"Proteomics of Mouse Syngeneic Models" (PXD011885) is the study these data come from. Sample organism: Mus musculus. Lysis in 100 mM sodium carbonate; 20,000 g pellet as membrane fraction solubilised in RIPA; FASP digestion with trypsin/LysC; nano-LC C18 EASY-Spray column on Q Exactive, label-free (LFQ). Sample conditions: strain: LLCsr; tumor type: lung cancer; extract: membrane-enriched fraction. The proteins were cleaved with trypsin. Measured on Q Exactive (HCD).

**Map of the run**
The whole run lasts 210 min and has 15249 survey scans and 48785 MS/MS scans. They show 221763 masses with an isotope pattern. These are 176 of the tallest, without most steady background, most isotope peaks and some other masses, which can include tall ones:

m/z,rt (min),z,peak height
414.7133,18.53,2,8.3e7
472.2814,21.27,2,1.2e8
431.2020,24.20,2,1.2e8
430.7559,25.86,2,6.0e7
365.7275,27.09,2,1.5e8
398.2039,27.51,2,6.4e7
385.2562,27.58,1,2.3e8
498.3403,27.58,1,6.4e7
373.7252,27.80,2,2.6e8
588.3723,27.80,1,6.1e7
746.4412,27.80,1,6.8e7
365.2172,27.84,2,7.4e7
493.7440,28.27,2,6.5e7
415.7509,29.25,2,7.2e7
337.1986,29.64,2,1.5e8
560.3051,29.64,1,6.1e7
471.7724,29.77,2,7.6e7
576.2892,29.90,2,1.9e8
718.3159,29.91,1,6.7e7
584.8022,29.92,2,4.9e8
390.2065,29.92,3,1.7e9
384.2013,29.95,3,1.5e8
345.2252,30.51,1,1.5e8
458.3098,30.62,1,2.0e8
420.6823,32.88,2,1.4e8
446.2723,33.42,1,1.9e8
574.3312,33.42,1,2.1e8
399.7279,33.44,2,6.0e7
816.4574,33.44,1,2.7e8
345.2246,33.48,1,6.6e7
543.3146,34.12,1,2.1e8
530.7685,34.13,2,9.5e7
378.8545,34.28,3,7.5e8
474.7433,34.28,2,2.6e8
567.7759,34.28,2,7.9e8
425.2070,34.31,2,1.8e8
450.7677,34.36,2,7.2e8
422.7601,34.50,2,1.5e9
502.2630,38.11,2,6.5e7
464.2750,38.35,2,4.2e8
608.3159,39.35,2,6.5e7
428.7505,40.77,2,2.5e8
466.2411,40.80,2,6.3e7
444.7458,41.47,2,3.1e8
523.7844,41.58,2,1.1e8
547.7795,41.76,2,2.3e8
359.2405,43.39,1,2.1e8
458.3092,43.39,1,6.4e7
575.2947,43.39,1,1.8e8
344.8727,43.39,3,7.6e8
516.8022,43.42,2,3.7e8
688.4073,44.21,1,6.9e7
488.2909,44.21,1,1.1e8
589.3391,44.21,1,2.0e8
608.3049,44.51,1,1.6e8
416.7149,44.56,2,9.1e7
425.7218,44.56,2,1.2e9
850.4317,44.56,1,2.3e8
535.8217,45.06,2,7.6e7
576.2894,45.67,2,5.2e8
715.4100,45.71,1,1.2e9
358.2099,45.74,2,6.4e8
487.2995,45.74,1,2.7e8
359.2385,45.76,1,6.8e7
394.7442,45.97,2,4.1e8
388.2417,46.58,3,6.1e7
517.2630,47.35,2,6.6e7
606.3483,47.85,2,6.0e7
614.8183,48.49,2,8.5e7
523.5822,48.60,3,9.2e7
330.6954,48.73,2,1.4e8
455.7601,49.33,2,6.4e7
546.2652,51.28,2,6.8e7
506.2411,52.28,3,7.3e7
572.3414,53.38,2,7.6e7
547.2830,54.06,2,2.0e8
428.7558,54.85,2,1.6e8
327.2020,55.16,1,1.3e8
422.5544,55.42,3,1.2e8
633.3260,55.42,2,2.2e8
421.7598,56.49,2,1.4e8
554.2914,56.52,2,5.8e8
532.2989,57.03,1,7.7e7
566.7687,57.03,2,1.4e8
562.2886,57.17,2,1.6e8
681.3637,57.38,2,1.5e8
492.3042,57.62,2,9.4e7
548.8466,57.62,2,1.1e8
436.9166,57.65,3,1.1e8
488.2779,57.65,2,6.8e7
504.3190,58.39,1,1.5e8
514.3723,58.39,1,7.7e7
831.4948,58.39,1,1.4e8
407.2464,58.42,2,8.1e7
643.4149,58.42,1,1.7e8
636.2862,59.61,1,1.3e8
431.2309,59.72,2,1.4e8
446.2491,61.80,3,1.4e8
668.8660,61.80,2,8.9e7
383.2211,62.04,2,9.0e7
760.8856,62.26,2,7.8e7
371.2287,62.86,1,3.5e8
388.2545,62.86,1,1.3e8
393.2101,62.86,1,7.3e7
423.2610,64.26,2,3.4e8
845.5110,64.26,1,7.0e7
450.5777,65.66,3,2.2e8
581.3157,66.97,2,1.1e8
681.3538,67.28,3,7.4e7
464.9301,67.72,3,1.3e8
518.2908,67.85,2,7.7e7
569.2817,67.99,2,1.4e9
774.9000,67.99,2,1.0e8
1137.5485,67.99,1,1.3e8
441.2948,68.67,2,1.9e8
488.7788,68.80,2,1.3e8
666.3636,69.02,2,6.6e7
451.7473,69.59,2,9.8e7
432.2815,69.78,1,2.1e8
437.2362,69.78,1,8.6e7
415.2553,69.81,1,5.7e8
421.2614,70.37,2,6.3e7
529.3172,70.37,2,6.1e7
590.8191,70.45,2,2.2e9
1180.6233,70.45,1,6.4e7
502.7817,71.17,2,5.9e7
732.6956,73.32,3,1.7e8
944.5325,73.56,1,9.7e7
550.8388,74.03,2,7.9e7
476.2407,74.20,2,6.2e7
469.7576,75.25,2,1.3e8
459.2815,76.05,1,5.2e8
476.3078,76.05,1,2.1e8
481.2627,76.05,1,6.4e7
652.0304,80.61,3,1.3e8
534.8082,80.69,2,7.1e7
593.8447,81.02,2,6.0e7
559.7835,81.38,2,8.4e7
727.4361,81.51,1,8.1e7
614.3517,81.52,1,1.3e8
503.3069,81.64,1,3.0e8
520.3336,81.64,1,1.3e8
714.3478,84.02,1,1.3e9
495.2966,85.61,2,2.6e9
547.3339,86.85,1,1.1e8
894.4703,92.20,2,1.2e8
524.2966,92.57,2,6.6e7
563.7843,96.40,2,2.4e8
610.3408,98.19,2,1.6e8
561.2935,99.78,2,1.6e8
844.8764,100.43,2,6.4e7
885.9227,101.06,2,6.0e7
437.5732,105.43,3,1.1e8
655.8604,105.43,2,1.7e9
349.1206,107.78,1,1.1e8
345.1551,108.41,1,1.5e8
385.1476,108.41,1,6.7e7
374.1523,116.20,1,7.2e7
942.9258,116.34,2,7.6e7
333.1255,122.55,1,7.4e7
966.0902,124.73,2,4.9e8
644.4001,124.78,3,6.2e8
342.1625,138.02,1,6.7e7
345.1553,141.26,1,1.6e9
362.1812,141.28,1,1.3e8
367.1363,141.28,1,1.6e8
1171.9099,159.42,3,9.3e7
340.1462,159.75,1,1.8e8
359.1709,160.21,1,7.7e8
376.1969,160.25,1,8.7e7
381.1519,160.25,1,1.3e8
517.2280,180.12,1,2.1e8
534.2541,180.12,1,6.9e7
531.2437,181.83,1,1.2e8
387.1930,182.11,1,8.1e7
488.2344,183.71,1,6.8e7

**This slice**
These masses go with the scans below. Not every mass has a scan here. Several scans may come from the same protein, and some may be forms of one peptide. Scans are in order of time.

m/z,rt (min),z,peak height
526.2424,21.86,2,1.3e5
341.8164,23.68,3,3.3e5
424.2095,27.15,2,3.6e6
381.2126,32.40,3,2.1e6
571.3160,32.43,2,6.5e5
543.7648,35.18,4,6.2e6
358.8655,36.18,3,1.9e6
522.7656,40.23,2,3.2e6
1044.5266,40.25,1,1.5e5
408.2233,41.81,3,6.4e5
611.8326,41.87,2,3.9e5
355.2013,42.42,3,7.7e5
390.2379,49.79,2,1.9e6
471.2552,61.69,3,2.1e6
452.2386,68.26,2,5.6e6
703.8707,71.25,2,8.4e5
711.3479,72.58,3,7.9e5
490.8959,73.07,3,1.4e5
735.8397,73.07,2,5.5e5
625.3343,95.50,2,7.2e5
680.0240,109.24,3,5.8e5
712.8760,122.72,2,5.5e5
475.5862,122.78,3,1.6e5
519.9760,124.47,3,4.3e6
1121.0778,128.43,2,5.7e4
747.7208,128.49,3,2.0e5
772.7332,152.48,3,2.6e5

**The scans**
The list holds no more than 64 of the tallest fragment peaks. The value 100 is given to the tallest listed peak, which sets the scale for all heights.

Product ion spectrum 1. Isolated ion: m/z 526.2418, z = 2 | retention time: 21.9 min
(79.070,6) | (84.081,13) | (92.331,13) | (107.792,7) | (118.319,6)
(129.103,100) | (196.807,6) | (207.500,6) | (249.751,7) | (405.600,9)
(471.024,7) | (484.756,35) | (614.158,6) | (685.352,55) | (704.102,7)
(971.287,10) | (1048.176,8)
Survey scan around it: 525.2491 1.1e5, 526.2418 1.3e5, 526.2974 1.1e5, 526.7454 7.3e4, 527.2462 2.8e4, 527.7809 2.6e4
Potential peptides:
  KDC[Carbamidomethyl]EDSLGK, probability 0.60
  anything else, probability 0.40
Protein: MAX gene-associated protein (Mga, A2AWL7), if the peptide is right
Interpreted peaks:
* 129.103 = y(1)-H2O
* 84.081 = immonium K-NH3

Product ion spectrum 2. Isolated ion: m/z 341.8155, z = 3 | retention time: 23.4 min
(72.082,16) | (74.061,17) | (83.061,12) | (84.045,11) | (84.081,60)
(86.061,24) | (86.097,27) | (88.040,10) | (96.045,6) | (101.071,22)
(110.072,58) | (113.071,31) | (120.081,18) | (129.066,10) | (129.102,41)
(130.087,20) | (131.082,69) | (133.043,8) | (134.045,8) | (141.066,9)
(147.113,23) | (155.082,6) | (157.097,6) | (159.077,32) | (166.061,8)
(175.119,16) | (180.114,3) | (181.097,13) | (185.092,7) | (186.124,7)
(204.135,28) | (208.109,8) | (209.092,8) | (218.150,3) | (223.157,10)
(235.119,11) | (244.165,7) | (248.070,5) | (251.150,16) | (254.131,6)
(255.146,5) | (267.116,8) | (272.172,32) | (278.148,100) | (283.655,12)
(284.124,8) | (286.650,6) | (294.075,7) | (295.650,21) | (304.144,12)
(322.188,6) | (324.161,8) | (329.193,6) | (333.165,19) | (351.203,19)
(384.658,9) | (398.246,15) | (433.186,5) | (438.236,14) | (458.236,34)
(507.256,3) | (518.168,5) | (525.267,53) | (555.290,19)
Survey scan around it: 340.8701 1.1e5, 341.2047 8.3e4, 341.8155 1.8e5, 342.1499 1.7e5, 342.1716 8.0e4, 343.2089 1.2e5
Potential peptides:
  ASPHLHSC[Carbamidomethyl]D, probability 0.98
Protein: Ceramide synthase 5 (Cers5, Q9D6K9)
Interpreted peaks:
* 131.082 = a(2)
* 110.072 = immonium H
* 159.077 = b(2)
* 86.097 = immonium L/I
* 88.040 = immonium D
* 141.066 = b(2)-H2O
* 384.658 = y(6)(2+)
* 133.043 = immonium C(cam)
* 134.045 = y(1)
* 294.075 = y(2)
* 518.168 = y(4)
* 433.186 = y(7)(2+)

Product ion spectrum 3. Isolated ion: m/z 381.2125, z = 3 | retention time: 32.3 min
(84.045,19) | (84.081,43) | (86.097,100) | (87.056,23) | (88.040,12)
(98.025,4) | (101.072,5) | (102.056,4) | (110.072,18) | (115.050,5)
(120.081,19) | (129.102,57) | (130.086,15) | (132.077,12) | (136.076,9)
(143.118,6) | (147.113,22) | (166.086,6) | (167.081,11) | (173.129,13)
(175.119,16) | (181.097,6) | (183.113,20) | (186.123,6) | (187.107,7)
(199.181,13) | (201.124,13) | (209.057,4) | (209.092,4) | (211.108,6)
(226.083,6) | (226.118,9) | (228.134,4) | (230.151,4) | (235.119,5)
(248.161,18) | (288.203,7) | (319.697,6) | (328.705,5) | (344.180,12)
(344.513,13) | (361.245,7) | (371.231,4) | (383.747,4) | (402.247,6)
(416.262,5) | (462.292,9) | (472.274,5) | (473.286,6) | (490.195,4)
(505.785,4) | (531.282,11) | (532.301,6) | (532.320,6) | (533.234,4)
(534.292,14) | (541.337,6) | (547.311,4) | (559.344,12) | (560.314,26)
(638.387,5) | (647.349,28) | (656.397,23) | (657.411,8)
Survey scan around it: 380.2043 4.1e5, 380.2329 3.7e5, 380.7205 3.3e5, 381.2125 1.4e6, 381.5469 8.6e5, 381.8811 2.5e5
Potential peptides:
  NQDKPPTLTK, probability 0.99
Protein: Ceramide synthase 5 (Cers5, Q9D6K9)
Interpreted peaks:
* 86.097 = immonium L/I
* 129.102 = y(1)-H2O
* 84.081 = immonium K-NH3
* 656.397 = y(6)
* 87.056 = a(1)
* 147.113 = y(1)
* 84.045 = immonium Q-NH3
* 248.161 = y(2)
* 130.086 = y(1)-NH3
* 88.040 = immonium D
* 559.344 = y(5)
* 462.292 = y(4)
* 361.245 = y(3)
* 226.083 = b(2)-NH3
* 541.337 = y(5)-H2O
* 319.697 = y(6)-H2O(2+)
* 101.072 = immonium Q
* 328.705 = y(6)(2+)
* 638.387 = y(6)-H2O
* 230.151 = y(2)-H2O
* 505.785 = y(9)-NH3(2+)
* 383.747 = y(7)-H2O(2+)

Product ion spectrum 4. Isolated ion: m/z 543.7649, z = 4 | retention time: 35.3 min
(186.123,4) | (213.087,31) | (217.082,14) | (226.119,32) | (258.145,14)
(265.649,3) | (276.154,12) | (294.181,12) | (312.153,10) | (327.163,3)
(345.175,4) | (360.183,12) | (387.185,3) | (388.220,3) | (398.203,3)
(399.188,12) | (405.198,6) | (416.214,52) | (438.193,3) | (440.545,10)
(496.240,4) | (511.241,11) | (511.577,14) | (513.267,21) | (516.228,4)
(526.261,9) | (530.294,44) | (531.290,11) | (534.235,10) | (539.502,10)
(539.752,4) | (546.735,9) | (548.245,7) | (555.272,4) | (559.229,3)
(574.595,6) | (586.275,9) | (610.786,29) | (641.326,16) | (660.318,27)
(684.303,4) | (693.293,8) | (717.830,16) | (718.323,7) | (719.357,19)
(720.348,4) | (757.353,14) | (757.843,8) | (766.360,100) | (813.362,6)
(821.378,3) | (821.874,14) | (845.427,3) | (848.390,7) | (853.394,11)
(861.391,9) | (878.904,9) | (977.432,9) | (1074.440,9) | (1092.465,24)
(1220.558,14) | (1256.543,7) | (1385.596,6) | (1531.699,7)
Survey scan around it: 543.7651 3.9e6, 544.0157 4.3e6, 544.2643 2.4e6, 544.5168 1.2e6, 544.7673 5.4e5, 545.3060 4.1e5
Potential peptides: none found

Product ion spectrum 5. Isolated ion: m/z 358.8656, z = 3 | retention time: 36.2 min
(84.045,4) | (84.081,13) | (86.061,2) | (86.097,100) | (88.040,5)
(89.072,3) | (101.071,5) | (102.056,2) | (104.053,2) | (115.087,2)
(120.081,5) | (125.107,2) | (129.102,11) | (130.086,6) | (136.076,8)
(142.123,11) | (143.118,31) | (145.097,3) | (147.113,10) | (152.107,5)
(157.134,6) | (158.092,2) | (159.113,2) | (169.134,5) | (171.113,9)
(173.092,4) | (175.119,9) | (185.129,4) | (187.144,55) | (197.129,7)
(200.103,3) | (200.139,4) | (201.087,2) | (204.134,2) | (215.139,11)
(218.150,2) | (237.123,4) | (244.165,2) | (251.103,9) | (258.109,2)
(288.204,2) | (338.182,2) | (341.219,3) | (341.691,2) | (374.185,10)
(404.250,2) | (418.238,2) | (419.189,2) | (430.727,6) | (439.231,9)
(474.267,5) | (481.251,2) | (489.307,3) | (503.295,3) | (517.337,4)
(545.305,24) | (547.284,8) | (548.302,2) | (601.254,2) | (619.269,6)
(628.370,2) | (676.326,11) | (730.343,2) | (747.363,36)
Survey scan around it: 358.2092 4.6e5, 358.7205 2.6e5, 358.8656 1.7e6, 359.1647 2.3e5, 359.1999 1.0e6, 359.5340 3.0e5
Potential peptides:
  LTIAEERDK, probability 0.99
Protein: Small ribosomal subunit protein eS4 (Rps4x, P62702)
Interpreted peaks:
* 86.097 = immonium L/I
* 187.144 = a(2)
* 747.363 = y(6)
* 84.081 = immonium K-NH3
* 129.102 = y(1)-H2O
* 215.139 = b(2)
* 676.326 = y(5)
* 147.113 = y(1)
* 374.185 = y(6)(2+)
* 547.284 = y(4)
* 197.129 = b(2)-H2O
* 157.134 = int IA-CO
* 130.086 = y(1)-NH3
* 430.727 = y(7)(2+)
* 88.040 = immonium D
* 84.045 = immonium E-H2O
* 185.129 = int IA
* 173.092 = int AE-CO
* 481.251 = y(8)(2+)
* 201.087 = int AE
* 102.056 = immonium E
* 418.238 = y(3)
* 730.343 = y(6)-NH3

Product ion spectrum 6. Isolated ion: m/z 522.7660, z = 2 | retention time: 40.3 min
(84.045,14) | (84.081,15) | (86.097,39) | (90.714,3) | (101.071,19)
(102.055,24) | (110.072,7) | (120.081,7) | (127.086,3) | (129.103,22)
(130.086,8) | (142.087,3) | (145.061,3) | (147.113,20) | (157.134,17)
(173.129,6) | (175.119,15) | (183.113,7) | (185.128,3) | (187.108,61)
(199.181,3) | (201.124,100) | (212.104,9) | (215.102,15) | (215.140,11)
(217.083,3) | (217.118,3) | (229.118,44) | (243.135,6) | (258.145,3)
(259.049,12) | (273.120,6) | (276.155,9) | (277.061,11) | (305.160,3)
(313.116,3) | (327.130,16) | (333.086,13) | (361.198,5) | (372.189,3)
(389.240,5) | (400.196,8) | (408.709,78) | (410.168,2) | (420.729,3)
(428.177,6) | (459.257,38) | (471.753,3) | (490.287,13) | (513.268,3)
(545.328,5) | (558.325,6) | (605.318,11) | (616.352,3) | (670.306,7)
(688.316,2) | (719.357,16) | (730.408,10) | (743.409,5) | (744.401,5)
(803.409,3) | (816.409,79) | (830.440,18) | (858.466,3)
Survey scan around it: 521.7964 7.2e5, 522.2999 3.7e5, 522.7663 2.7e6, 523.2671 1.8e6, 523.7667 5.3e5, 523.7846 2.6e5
Potential peptides:
  VEPNDTLEK, probability 0.99
Protein: Ceramide synthase 5 (Cers5, Q9D6K9)
Interpreted peaks:
* 201.124 = a(2)
* 816.409 = y(7)
* 408.709 = y(7)(2+)
* 229.118 = b(2)
* 86.097 = immonium L/I
* 102.055 = immonium E
* 129.103 = y(1)-H2O
* 147.113 = y(1)
* 719.357 = y(6)
* 327.130 = int PND
* 84.081 = immonium K-NH3
* 84.045 = immonium E-H2O
* 490.287 = y(4)
* 605.318 = y(5)
* 215.140 = int TL
* 276.155 = y(2)
* 212.104 = int PN
* 400.196 = y(7)-NH3(2+)
* 130.086 = y(1)-NH3
* 670.306 = int PNDTLE
* 428.177 = int PNDT
* 243.135 = int LE
* 389.240 = y(3)
* 217.083 = int DT
* 258.145 = y(2)-H2O

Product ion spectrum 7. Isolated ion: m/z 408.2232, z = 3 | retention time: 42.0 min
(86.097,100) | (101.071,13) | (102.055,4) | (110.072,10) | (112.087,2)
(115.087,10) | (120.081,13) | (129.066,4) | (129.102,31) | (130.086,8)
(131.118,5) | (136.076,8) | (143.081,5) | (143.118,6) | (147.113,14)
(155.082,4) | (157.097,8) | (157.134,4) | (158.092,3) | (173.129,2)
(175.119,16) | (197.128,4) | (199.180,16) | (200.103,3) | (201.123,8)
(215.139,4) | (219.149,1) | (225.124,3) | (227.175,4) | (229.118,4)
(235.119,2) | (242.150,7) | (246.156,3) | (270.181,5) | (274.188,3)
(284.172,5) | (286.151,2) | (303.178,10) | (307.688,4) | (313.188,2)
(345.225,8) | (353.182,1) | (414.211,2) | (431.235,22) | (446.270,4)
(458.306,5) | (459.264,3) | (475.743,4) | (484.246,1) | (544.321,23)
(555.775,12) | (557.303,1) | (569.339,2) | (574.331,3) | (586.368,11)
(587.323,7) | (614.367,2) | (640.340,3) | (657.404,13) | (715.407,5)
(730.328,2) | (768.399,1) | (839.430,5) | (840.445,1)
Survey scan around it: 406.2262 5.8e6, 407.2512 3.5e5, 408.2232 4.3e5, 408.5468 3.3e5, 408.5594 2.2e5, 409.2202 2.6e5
Potential peptides:
  AALQAQLQDHK, probability 0.99
Protein: Nesprin-2 (Syne2, Q6ZWQ0)
Interpreted peaks:
* 86.097 = immonium L/I
* 129.102 = y(1)-H2O
* 147.113 = y(1)
* 101.071 = immonium Q
* 115.087 = a(2)
* 110.072 = immonium H
* 130.086 = y(1)-NH3
* 284.172 = y(2)
* 143.081 = b(2)
* 839.430 = y(7)
* 475.743 = y(8)-NH3(2+)
* 640.340 = y(5)
* 200.103 = y(3)(2+)
* 313.188 = int ALQ
* 484.246 = y(8)(2+)
* 768.399 = y(6)

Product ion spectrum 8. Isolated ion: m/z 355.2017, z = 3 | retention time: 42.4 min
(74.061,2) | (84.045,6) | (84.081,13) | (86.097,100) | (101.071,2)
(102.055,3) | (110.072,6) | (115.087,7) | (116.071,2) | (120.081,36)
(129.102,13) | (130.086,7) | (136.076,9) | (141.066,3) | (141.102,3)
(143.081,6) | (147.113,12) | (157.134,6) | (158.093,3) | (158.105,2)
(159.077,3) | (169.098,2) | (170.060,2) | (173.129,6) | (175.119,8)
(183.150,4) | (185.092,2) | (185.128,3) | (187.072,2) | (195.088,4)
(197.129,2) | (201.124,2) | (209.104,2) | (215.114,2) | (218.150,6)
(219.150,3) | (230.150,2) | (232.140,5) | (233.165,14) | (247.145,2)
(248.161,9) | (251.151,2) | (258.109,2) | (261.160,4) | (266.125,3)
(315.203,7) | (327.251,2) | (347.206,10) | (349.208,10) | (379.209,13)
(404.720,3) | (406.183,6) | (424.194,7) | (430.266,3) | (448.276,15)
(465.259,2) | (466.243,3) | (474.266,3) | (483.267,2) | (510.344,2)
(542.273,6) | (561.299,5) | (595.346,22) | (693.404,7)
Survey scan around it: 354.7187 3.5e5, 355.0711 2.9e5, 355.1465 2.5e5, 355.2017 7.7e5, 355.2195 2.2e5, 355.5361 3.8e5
Potential peptides:
  LAADPLQHAK, probability 0.99
Protein: Nesprin-2 (Syne2, Q6ZWQ0)
Interpreted peaks:
* 86.097 = immonium L/I
* 129.102 = y(1)-H2O
* 84.081 = immonium K-NH3
* 147.113 = y(1)
* 347.206 = y(6)(2+)
* 130.086 = y(1)-NH3
* 693.404 = y(6)
* 110.072 = immonium H
* 218.150 = y(2)
* 157.134 = a(2)
* 84.045 = immonium Q-NH3
* 185.128 = b(2)
* 466.243 = y(4)-NH3
* 404.720 = y(7)(2+)
* 483.267 = y(4)
* 101.071 = immonium Q
* 74.061 = y(1)(2+)
* 258.109 = int AAD
* 201.124 = y(2)-NH3
* 465.259 = y(4)-H2O
Probable second peptide in the scan: GHASAPYFGR (3+), giving y(1) 175.119, b(2) 195.088, y(2) 232.140, b(3) 266.125, y(3) 379.209, b(5) 424.194, y(4) 542.273

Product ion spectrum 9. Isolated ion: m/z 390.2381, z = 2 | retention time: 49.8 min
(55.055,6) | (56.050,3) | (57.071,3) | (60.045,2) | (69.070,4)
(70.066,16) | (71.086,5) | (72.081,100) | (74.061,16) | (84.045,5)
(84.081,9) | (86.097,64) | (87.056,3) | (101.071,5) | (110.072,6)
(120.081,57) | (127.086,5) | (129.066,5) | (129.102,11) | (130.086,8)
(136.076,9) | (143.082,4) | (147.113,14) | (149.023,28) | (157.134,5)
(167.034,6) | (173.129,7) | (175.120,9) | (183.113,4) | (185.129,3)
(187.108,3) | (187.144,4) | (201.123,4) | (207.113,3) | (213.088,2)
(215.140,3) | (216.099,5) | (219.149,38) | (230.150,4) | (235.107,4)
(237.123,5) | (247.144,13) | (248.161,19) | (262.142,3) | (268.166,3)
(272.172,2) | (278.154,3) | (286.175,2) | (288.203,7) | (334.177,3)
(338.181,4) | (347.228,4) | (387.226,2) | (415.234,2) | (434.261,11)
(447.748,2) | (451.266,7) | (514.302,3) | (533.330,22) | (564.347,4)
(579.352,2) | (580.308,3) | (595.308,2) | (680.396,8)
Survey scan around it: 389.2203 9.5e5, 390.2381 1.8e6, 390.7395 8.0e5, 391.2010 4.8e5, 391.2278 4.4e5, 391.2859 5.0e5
Potential peptides:
  VFVSVTK, probability 0.99
Protein: Ceramide synthase 5 (Cers5, Q9D6K9)
Interpreted peaks:
* 72.081 = immonium V
* 120.081 = immonium F
* 219.149 = a(2)
* 533.330 = y(5)
* 248.161 = y(2)
* 74.061 = immonium T
* 147.113 = y(1)
* 247.144 = b(2)
* 129.102 = y(1)-H2O
* 434.261 = y(4)
* 84.081 = immonium K-NH3
* 680.396 = y(6)
* 130.086 = y(1)-NH3
* 173.129 = int VT-CO
* 347.228 = y(3)
* 230.150 = y(2)-H2O
* 183.113 = int VT-H2O
* 201.123 = int VT
* 187.108 = int VS
* 268.166 = int VSV-H2O
* 514.302 = b(5)-H2O
* 334.177 = int FVS
* 60.045 = immonium S
* 387.226 = int VSVT
* 415.234 = b(4)-H2O
* 286.175 = int VSV

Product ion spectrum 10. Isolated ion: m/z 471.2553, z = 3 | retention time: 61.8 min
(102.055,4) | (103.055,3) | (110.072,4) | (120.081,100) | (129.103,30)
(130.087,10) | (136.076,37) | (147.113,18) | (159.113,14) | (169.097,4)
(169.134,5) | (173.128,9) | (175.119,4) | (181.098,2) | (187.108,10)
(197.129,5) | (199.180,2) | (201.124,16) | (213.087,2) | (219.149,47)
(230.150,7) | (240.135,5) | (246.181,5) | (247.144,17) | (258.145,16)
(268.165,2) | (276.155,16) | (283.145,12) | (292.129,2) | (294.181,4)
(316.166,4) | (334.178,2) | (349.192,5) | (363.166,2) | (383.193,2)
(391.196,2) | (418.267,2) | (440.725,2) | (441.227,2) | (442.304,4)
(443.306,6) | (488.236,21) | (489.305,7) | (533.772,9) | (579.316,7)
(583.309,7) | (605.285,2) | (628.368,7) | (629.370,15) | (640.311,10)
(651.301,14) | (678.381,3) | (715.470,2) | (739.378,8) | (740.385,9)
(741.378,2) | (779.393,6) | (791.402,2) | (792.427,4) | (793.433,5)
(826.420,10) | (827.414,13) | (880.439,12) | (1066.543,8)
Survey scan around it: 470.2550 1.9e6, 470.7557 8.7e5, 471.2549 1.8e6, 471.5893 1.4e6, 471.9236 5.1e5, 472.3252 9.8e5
Compared with scan 9, this peptide measures about 632.28 Da heavier. Recurring here: scan 9's b(2) and y(1). Moved by the same mass: that scan's y(2) to 880.439 (y(7) here), y(4) to 1066.543 (y(9) here).
Potential peptides:
  VFVSVTKYPDEK, probability 0.99
Protein: Ceramide synthase 5 (Cers5, Q9D6K9)
Interpreted peaks:
* 120.081 = immonium F
* 219.149 = a(2)
* 136.076 = immonium Y
* 129.103 = y(1)-H2O
* 488.236 = y(4)
* 147.113 = y(1)
* 247.144 = b(2)
* 276.155 = y(2)
* 258.145 = y(2)-H2O
* 201.124 = int VT
* 651.301 = y(5)
* 159.113 = int VS-CO
* 880.439 = y(7)
* 187.108 = int VS
* 130.087 = y(1)-NH3
* 173.128 = int VT-CO
* 533.772 = y(9)(2+)
* 1066.543 = y(9)
* 230.150 = int TK
* 583.309 = y(10)(2+)
* 779.393 = y(6)
* 102.055 = immonium E
* 316.166 = int FVS-H2O
* 169.097 = int VS-H2O
* 441.227 = y(7)(2+)+i
* 213.087 = int PD
* 440.725 = y(7)(2+)
* 334.178 = int FVS

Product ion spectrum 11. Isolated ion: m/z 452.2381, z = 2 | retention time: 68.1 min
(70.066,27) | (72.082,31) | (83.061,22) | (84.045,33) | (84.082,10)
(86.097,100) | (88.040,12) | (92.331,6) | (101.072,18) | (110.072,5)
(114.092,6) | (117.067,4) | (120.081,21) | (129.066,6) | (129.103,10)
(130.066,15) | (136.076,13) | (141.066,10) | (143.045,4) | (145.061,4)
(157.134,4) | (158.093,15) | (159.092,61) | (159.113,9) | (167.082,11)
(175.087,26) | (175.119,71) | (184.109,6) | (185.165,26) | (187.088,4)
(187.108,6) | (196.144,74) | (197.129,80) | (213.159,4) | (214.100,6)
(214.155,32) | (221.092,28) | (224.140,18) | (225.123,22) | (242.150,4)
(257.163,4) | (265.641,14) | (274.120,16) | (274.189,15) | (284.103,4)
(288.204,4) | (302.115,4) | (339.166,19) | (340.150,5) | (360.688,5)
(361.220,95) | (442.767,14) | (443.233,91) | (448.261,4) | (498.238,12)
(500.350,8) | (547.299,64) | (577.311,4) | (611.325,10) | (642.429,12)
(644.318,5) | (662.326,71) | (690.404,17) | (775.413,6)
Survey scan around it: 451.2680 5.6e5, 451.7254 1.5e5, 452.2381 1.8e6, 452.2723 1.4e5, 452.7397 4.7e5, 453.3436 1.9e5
Potential peptides:
  QLDWSVR, probability 0.99
Protein: Ceramide synthase 5 (Cers5, Q9D6K9)
Interpreted peaks:
* 86.097 = immonium L/I
* 361.220 = y(3)
* 443.233 = precursor-H2O(2+)
* 662.326 = y(5)
* 175.119 = y(1)
* 547.299 = y(4)
* 159.092 = immonium W
* 84.045 = immonium Q-NH3
* 214.155 = a(2)
* 72.082 = immonium V
* 225.123 = b(2)-NH3
* 339.166 = b(3)-H2O
* 224.140 = b(2)-H2O
* 101.072 = a(1)
* 274.120 = int WS
* 274.189 = y(2)
* 158.093 = y(1)-NH3
* 265.641 = y(4)-NH3(2+)
* 88.040 = immonium D
* 159.113 = int SV-CO
* 775.413 = y(6)
* 187.108 = int SV
* 340.150 = b(3)-NH3
* 644.318 = y(5)-H2O
* 302.115 = int DW
* 257.163 = y(2)-NH3
* 242.150 = b(2)

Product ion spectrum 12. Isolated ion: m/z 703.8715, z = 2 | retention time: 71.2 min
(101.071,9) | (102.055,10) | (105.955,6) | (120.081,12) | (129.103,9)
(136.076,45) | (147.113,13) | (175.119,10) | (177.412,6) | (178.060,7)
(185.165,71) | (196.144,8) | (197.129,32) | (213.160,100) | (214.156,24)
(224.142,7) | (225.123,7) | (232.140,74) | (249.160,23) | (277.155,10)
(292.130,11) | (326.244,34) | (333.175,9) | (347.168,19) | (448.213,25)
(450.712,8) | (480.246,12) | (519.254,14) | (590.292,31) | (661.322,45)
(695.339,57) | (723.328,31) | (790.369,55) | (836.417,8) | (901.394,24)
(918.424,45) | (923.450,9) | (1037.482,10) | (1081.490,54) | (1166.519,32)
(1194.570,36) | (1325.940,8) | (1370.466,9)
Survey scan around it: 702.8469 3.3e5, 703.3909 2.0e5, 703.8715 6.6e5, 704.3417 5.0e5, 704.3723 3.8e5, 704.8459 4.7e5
Potential peptides: not identified
A peptide near this m/z would explain some peaks: QLENSLNEFGEK (2+), giving y(1) 147.113, y(3) 333.175, y(4) 480.246, y(6) 723.328, y(7) 836.417, y(8) 923.450

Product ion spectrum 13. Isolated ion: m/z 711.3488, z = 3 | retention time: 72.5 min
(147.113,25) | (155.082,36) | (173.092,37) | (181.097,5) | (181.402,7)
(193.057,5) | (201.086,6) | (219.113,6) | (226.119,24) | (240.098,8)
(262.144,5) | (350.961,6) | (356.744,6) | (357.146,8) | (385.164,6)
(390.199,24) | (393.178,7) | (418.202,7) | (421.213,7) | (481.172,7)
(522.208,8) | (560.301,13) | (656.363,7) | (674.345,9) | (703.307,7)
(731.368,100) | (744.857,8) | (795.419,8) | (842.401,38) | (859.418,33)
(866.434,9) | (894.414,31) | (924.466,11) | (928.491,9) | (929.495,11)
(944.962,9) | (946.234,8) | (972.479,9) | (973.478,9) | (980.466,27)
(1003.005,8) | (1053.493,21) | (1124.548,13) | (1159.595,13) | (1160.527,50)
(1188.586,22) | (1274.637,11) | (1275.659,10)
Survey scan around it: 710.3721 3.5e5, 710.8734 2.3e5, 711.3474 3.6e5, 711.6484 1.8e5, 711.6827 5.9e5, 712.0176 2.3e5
Potential peptides:
  ATATALDHYSELQGNGLNEK, probability 0.99
Protein: Nesprin-2 (Syne2, Q6ZWQ0)
Interpreted peaks:
* 731.368 = y(7)
* 1160.527 = b(11)
* 842.401 = y(8)-NH3
* 173.092 = b(2)
* 155.082 = b(2)-H2O
* 859.418 = y(8)
* 980.466 = y(18)(2+)
* 147.113 = y(1)
* 226.119 = b(3)-H2O
* 390.199 = y(3)
* 1188.586 = y(11)
* 560.301 = y(5)
* 674.345 = y(6)
* 944.962 = y(17)(2+)
* 744.857 = y(13)(2+)
* 421.213 = y(8)-H2O(2+)

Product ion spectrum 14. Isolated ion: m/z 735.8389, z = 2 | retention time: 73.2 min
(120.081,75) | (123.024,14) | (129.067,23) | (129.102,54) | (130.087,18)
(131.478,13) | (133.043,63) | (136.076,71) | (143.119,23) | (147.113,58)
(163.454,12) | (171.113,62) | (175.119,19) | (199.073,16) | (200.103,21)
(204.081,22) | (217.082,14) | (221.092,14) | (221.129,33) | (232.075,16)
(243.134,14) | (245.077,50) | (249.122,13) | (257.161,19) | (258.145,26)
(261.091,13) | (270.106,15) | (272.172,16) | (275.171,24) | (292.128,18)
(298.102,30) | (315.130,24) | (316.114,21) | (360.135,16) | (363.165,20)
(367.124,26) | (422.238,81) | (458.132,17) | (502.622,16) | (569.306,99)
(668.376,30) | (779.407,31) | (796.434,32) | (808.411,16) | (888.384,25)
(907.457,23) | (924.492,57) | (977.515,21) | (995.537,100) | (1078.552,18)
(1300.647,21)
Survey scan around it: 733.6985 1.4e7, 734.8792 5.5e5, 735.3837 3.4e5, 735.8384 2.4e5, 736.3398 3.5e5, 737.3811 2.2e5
Potential peptides:
  EDAC[Carbamidomethyl]AQQVFFQK, probability 0.99
Protein: Nesprin-2 (Syne2, Q6ZWQ0)
Interpreted peaks:
* 995.537 = y(8)
* 569.306 = y(4)
* 422.238 = y(3)
* 120.081 = immonium F
* 133.043 = immonium C(cam)
* 147.113 = y(1)
* 924.492 = y(7)
* 129.102 = y(1)-H2O
* 245.077 = b(2)
* 796.434 = y(6)
* 779.407 = y(6)-NH3
* 668.376 = y(5)
* 298.102 = b(3)-H2O
* 258.145 = y(2)-NH3
* 275.171 = y(2)
* 907.457 = y(7)-NH3
* 204.081 = int AC[Carbamidomethyl]-CO
* 316.114 = b(3)
* 200.103 = int AQ
* 257.161 = y(2)-H2O
* 130.087 = y(1)-NH3
* 458.132 = b(4)-H2O
* 232.075 = int AC[Carbamidomethyl]
* 360.135 = int C[Carbamidomethyl]AQ
* 217.082 = a(2)

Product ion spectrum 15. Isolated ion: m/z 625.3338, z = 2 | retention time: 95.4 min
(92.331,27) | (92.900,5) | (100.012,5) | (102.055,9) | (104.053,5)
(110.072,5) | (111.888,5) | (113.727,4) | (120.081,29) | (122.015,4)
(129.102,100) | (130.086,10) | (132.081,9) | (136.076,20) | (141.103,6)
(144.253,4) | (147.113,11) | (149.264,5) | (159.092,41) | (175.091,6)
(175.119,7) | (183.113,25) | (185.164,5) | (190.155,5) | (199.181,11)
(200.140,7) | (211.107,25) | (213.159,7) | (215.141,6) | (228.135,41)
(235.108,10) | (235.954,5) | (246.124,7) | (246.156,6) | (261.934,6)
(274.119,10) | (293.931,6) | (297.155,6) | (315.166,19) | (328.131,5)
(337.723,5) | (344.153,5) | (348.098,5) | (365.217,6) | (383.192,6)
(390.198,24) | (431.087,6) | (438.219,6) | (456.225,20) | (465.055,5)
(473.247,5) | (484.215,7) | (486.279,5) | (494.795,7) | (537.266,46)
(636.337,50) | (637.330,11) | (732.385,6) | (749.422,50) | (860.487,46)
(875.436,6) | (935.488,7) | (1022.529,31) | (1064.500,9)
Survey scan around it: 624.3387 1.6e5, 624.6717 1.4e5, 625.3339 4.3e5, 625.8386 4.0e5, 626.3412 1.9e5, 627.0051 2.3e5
Potential peptides:
  LNSWIVFNEK, probability 0.99
Protein: Nesprin-2 (Syne2, Q6ZWQ0)
Interpreted peaks:
* 129.102 = y(1)-H2O
* 749.422 = y(6)
* 636.337 = y(5)
* 537.266 = y(4)
* 159.092 = immonium W
* 228.135 = b(2)
* 1022.529 = y(8)
* 120.081 = immonium F
* 211.107 = b(2)-NH3
* 390.198 = y(3)
* 315.166 = b(3)
* 147.113 = y(1)
* 274.119 = int SW
* 130.086 = y(1)-NH3
* 102.055 = immonium E
* 246.124 = int SW-CO
* 200.140 = a(2)
* 484.215 = b(4)-NH3
* 213.159 = int IV
* 732.385 = y(6)-NH3
* 297.155 = b(3)-H2O
* 185.164 = int IV-CO

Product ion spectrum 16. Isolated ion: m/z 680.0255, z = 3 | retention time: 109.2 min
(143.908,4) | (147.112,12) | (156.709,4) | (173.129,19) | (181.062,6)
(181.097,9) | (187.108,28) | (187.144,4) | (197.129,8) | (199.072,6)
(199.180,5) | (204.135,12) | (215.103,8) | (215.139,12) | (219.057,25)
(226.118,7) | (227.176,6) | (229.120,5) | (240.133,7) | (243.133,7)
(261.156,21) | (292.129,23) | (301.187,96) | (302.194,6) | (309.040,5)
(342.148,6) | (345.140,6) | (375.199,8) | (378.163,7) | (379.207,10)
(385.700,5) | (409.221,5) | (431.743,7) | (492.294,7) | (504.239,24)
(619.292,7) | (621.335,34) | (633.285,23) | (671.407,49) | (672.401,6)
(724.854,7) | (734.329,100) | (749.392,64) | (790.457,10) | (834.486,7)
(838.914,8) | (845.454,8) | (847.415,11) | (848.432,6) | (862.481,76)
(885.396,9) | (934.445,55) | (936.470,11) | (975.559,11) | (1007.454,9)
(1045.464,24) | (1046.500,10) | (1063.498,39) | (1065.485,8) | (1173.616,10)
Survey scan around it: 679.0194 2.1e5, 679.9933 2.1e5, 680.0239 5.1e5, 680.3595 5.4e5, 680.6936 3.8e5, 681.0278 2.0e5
Potential peptides:
  IQHLEQLLESITENENK, probability 0.90
Protein: Nesprin-2 (Syne2, Q6ZWQ0)
Interpreted peaks:
* 734.329 = y(6)
* 862.481 = b(7)
* 749.392 = b(6)
* 934.445 = y(8)
* 1063.498 = y(9)
* 621.335 = b(5)
* 1045.464 = y(9)-H2O
* 504.239 = y(4)
* 633.285 = y(5)
* 261.156 = y(2)
* 215.139 = int IT
* 147.112 = y(1)
* 975.559 = b(8)
* 847.415 = y(7)
* 1173.616 = b(10)-H2O
* 379.207 = b(3)
* 197.129 = int IT-H2O
* 375.199 = b(6)(2+)
* 845.454 = b(7)-NH3
* 834.486 = a(7)
* 243.133 = int LE
* 492.294 = b(4)
* 431.743 = b(7)(2+)
* 345.140 = int TEN
* 227.176 = int LL
* 199.180 = int LL-CO
* 187.144 = int IT-CO

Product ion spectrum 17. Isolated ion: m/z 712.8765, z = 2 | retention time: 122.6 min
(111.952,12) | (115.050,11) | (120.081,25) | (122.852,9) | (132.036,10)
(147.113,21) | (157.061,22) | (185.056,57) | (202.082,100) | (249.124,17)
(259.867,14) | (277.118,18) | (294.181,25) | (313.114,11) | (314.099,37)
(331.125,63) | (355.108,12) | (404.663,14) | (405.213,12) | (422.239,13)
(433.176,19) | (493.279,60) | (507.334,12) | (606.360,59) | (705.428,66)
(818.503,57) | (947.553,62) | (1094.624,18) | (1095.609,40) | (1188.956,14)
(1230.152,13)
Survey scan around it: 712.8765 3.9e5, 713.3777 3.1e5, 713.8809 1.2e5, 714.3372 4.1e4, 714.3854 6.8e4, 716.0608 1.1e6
Potential peptides:
  SNEFEIVLAQFK, probability 0.99
Protein: Nesprin-2 (Syne2, Q6ZWQ0)
Interpreted peaks:
* 202.082 = b(2)
* 705.428 = y(6)
* 331.125 = b(3)
* 947.553 = y(8)
* 493.279 = y(4)
* 606.360 = y(5)
* 185.056 = b(2)-NH3
* 314.099 = b(3)-NH3
* 294.181 = y(2)
* 120.081 = immonium F
* 147.113 = y(1)
* 277.118 = int EF
* 1094.624 = y(9)
* 249.124 = int EF-CO
* 422.239 = y(3)
* 405.213 = y(3)-NH3
* 313.114 = b(3)-H2O

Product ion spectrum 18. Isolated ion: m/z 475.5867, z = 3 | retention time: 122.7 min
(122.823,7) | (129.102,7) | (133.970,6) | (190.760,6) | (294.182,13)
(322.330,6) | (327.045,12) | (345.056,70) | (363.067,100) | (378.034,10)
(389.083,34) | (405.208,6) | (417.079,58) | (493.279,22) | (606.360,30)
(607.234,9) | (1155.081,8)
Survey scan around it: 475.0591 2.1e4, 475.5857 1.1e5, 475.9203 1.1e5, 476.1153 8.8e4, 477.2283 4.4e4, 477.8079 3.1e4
Same neutral mass as scan 17, in a different charge state and at about the same time. The peaks in common include scan 17's y(2), y(4) and y(5).
Potential peptides:
  SNEFEIVLAQFK, probability 0.90
Protein: Nesprin-2 (Syne2, Q6ZWQ0)
Interpreted peaks:
* 606.360 = y(5)
* 493.279 = y(4)
* 294.182 = y(2)
* 607.234 = b(5)
* 129.102 = y(1)-H2O
* 405.208 = y(3)-NH3

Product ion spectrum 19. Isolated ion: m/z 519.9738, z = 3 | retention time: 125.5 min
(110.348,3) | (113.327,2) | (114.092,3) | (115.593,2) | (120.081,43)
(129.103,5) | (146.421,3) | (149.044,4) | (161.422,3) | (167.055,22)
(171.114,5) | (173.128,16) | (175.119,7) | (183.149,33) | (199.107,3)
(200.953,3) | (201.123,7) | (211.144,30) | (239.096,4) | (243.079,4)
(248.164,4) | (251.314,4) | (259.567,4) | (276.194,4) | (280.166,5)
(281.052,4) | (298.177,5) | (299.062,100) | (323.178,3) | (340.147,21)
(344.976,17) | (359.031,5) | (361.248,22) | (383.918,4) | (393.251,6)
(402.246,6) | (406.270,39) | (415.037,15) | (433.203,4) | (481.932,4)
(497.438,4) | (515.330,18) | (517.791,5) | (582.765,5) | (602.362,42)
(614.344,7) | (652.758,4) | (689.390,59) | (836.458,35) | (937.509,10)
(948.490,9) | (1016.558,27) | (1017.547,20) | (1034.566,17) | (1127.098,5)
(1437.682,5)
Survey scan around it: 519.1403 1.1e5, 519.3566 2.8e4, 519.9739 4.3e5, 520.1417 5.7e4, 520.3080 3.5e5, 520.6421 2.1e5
Potential peptides:
  ISLPLPTFSSLNLR, probability 0.90
  ISPLLPTFSSLNLR, probability 0.05
These differ by one swap of neighbours.
Protein: Vimentin (Vim, P20152)
Interpreted peaks for the first candidate:
* 689.390 = y(6)
* 120.081 = immonium F
* 602.362 = y(5)
* 836.458 = y(7)
* 183.149 = int LP-CO
* 211.144 = int LP
* 1016.558 = y(9)-H2O
* 515.330 = y(4)
* 1034.566 = y(9)
* 173.128 = a(2)
* 937.509 = y(8)
* 201.123 = b(2)
* 175.119 = y(1)
* 614.344 = y(11)-NH3(2+)
* 393.251 = b(4)-H2O
* 402.246 = y(3)
* 298.177 = int SLP
* 171.114 = int PT-CO
* 280.166 = int SLP-H2O
* 199.107 = int PT

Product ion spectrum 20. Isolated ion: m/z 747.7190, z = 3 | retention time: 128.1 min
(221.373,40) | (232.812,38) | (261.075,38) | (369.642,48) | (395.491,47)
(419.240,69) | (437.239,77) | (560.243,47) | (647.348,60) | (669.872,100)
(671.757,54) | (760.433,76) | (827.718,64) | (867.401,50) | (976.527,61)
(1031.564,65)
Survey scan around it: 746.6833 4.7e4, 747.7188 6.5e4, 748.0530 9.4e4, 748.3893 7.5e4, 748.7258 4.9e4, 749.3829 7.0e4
Potential peptides:
  LSQTDEGATPPIEAALLDFPR, probability 0.90
Protein: Nesprin-2 (Syne2, Q6ZWQ0)
Interpreted peaks:
* 669.872 = y(12)(2+)
* 437.239 = int PPIE
* 760.433 = y(6)
* 419.240 = y(3)
* 647.348 = y(5)

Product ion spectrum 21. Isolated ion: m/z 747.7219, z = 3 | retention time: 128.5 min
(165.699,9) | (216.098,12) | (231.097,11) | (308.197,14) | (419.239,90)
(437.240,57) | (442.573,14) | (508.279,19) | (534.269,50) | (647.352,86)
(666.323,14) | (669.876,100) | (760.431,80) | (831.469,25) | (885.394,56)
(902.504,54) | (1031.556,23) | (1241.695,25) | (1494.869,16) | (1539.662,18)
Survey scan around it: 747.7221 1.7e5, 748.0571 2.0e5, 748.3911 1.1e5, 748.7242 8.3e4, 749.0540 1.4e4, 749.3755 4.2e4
Same precursor as scan 20 and at about the same time. Shared peaks include scan 20's y(3), y(5), y(6) and y(12)(2+).
Potential peptides:
  LSQTDEGATPPIEAALLDFPR, probability 0.90
Protein: Nesprin-2 (Syne2, Q6ZWQ0)
Interpreted peaks:
* 669.876 = y(12)(2+)
* 419.239 = y(3)
* 647.352 = y(5)
* 760.431 = y(6)
* 437.240 = int PPIE
* 885.394 = b(9)-H2O
* 902.504 = y(8)
* 534.269 = y(4)
* 831.469 = y(7)
* 1241.695 = y(11)
* 1031.556 = y(9)
* 508.279 = int PPIEA
* 308.197 = int PPI
* 216.098 = int SQ

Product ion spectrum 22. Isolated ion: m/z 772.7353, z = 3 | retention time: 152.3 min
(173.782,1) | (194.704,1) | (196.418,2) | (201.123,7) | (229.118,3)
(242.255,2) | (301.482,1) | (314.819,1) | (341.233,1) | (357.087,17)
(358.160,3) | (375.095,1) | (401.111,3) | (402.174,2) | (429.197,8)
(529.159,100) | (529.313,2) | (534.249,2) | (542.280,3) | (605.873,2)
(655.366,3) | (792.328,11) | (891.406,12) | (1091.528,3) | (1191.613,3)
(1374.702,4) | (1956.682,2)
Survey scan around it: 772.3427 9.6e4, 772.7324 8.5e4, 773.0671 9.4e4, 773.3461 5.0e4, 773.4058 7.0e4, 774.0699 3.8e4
Potential peptides:
  DLEALISSLPSVSLVEETEER, probability 0.90
Protein: Nesprin-2 (Syne2, Q6ZWQ0)
Interpreted peaks:
* 891.406 = y(7)
* 792.328 = y(6)
* 429.197 = b(4)
* 201.123 = a(2)
* 229.118 = b(2)
* 542.280 = b(5)
* 358.160 = b(3)
* 655.366 = b(6)
* 1091.528 = y(9)
* 534.249 = y(4)

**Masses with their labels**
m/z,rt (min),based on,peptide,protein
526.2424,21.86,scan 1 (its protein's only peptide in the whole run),KDC[Carbamidomethyl]EDSLGK (uncertain),"Mga, if the peptide is right (rests on one peptide)"
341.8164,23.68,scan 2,ASPHLHSC[Carbamidomethyl]D,Cers5
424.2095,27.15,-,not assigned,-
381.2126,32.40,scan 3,NQDKPPTLTK,Cers5
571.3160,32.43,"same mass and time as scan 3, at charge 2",NQDKPPTLTK,Cers5
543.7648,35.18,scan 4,not assigned,-
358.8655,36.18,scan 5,LTIAEERDK,Rps4x
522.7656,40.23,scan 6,VEPNDTLEK,Cers5
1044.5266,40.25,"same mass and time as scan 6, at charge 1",VEPNDTLEK,Cers5
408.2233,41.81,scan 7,AALQAQLQDHK,Syne2
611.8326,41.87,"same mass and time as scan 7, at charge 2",AALQAQLQDHK,Syne2
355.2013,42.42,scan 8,LAADPLQHAK,Syne2
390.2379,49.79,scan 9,VFVSVTK,Cers5
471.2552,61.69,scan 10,VFVSVTKYPDEK,Cers5
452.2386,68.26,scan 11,QLDWSVR,Cers5
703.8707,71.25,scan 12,not assigned,-
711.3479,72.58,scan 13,ATATALDHYSELQGNGLNEK,Syne2
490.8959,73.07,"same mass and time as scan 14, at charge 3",EDAC[Carbamidomethyl]AQQVFFQK,Syne2
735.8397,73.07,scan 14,EDAC[Carbamidomethyl]AQQVFFQK,Syne2
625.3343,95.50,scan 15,LNSWIVFNEK,Syne2
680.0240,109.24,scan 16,IQHLEQLLESITENENK,Syne2
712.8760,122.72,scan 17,SNEFEIVLAQFK,Syne2
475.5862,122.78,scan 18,SNEFEIVLAQFK,Syne2
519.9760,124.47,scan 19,ISLPLPTFSSLNLR,Vim
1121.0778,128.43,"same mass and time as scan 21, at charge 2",LSQTDEGATPPIEAALLDFPR,Syne2
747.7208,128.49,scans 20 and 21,LSQTDEGATPPIEAALLDFPR,Syne2
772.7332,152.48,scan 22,DLEALISSLPSVSLVEETEER,Syne2

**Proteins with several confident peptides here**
- Scans 2, 3, 6, 9, 10 and 11: 6 peptides of Ceramide synthase 5 (Cers5, Q9D6K9). These scans cover residues 86-106, 114-120, 131-140 and 406-414 of its 414 residues.
- Scans 7, 8, 13, 14, 15, 16, 17, 18, 20, 21 and 22: 9 peptides of Nesprin-2 (Syne2, Q6ZWQ0). These scans cover residues 4187-4207, 4546-4557, 4744-4753, 4756-4766, 4839-4859, 5148-5164, 5475-5486, 5565-5584 and 5903-5912 of its 6874 residues.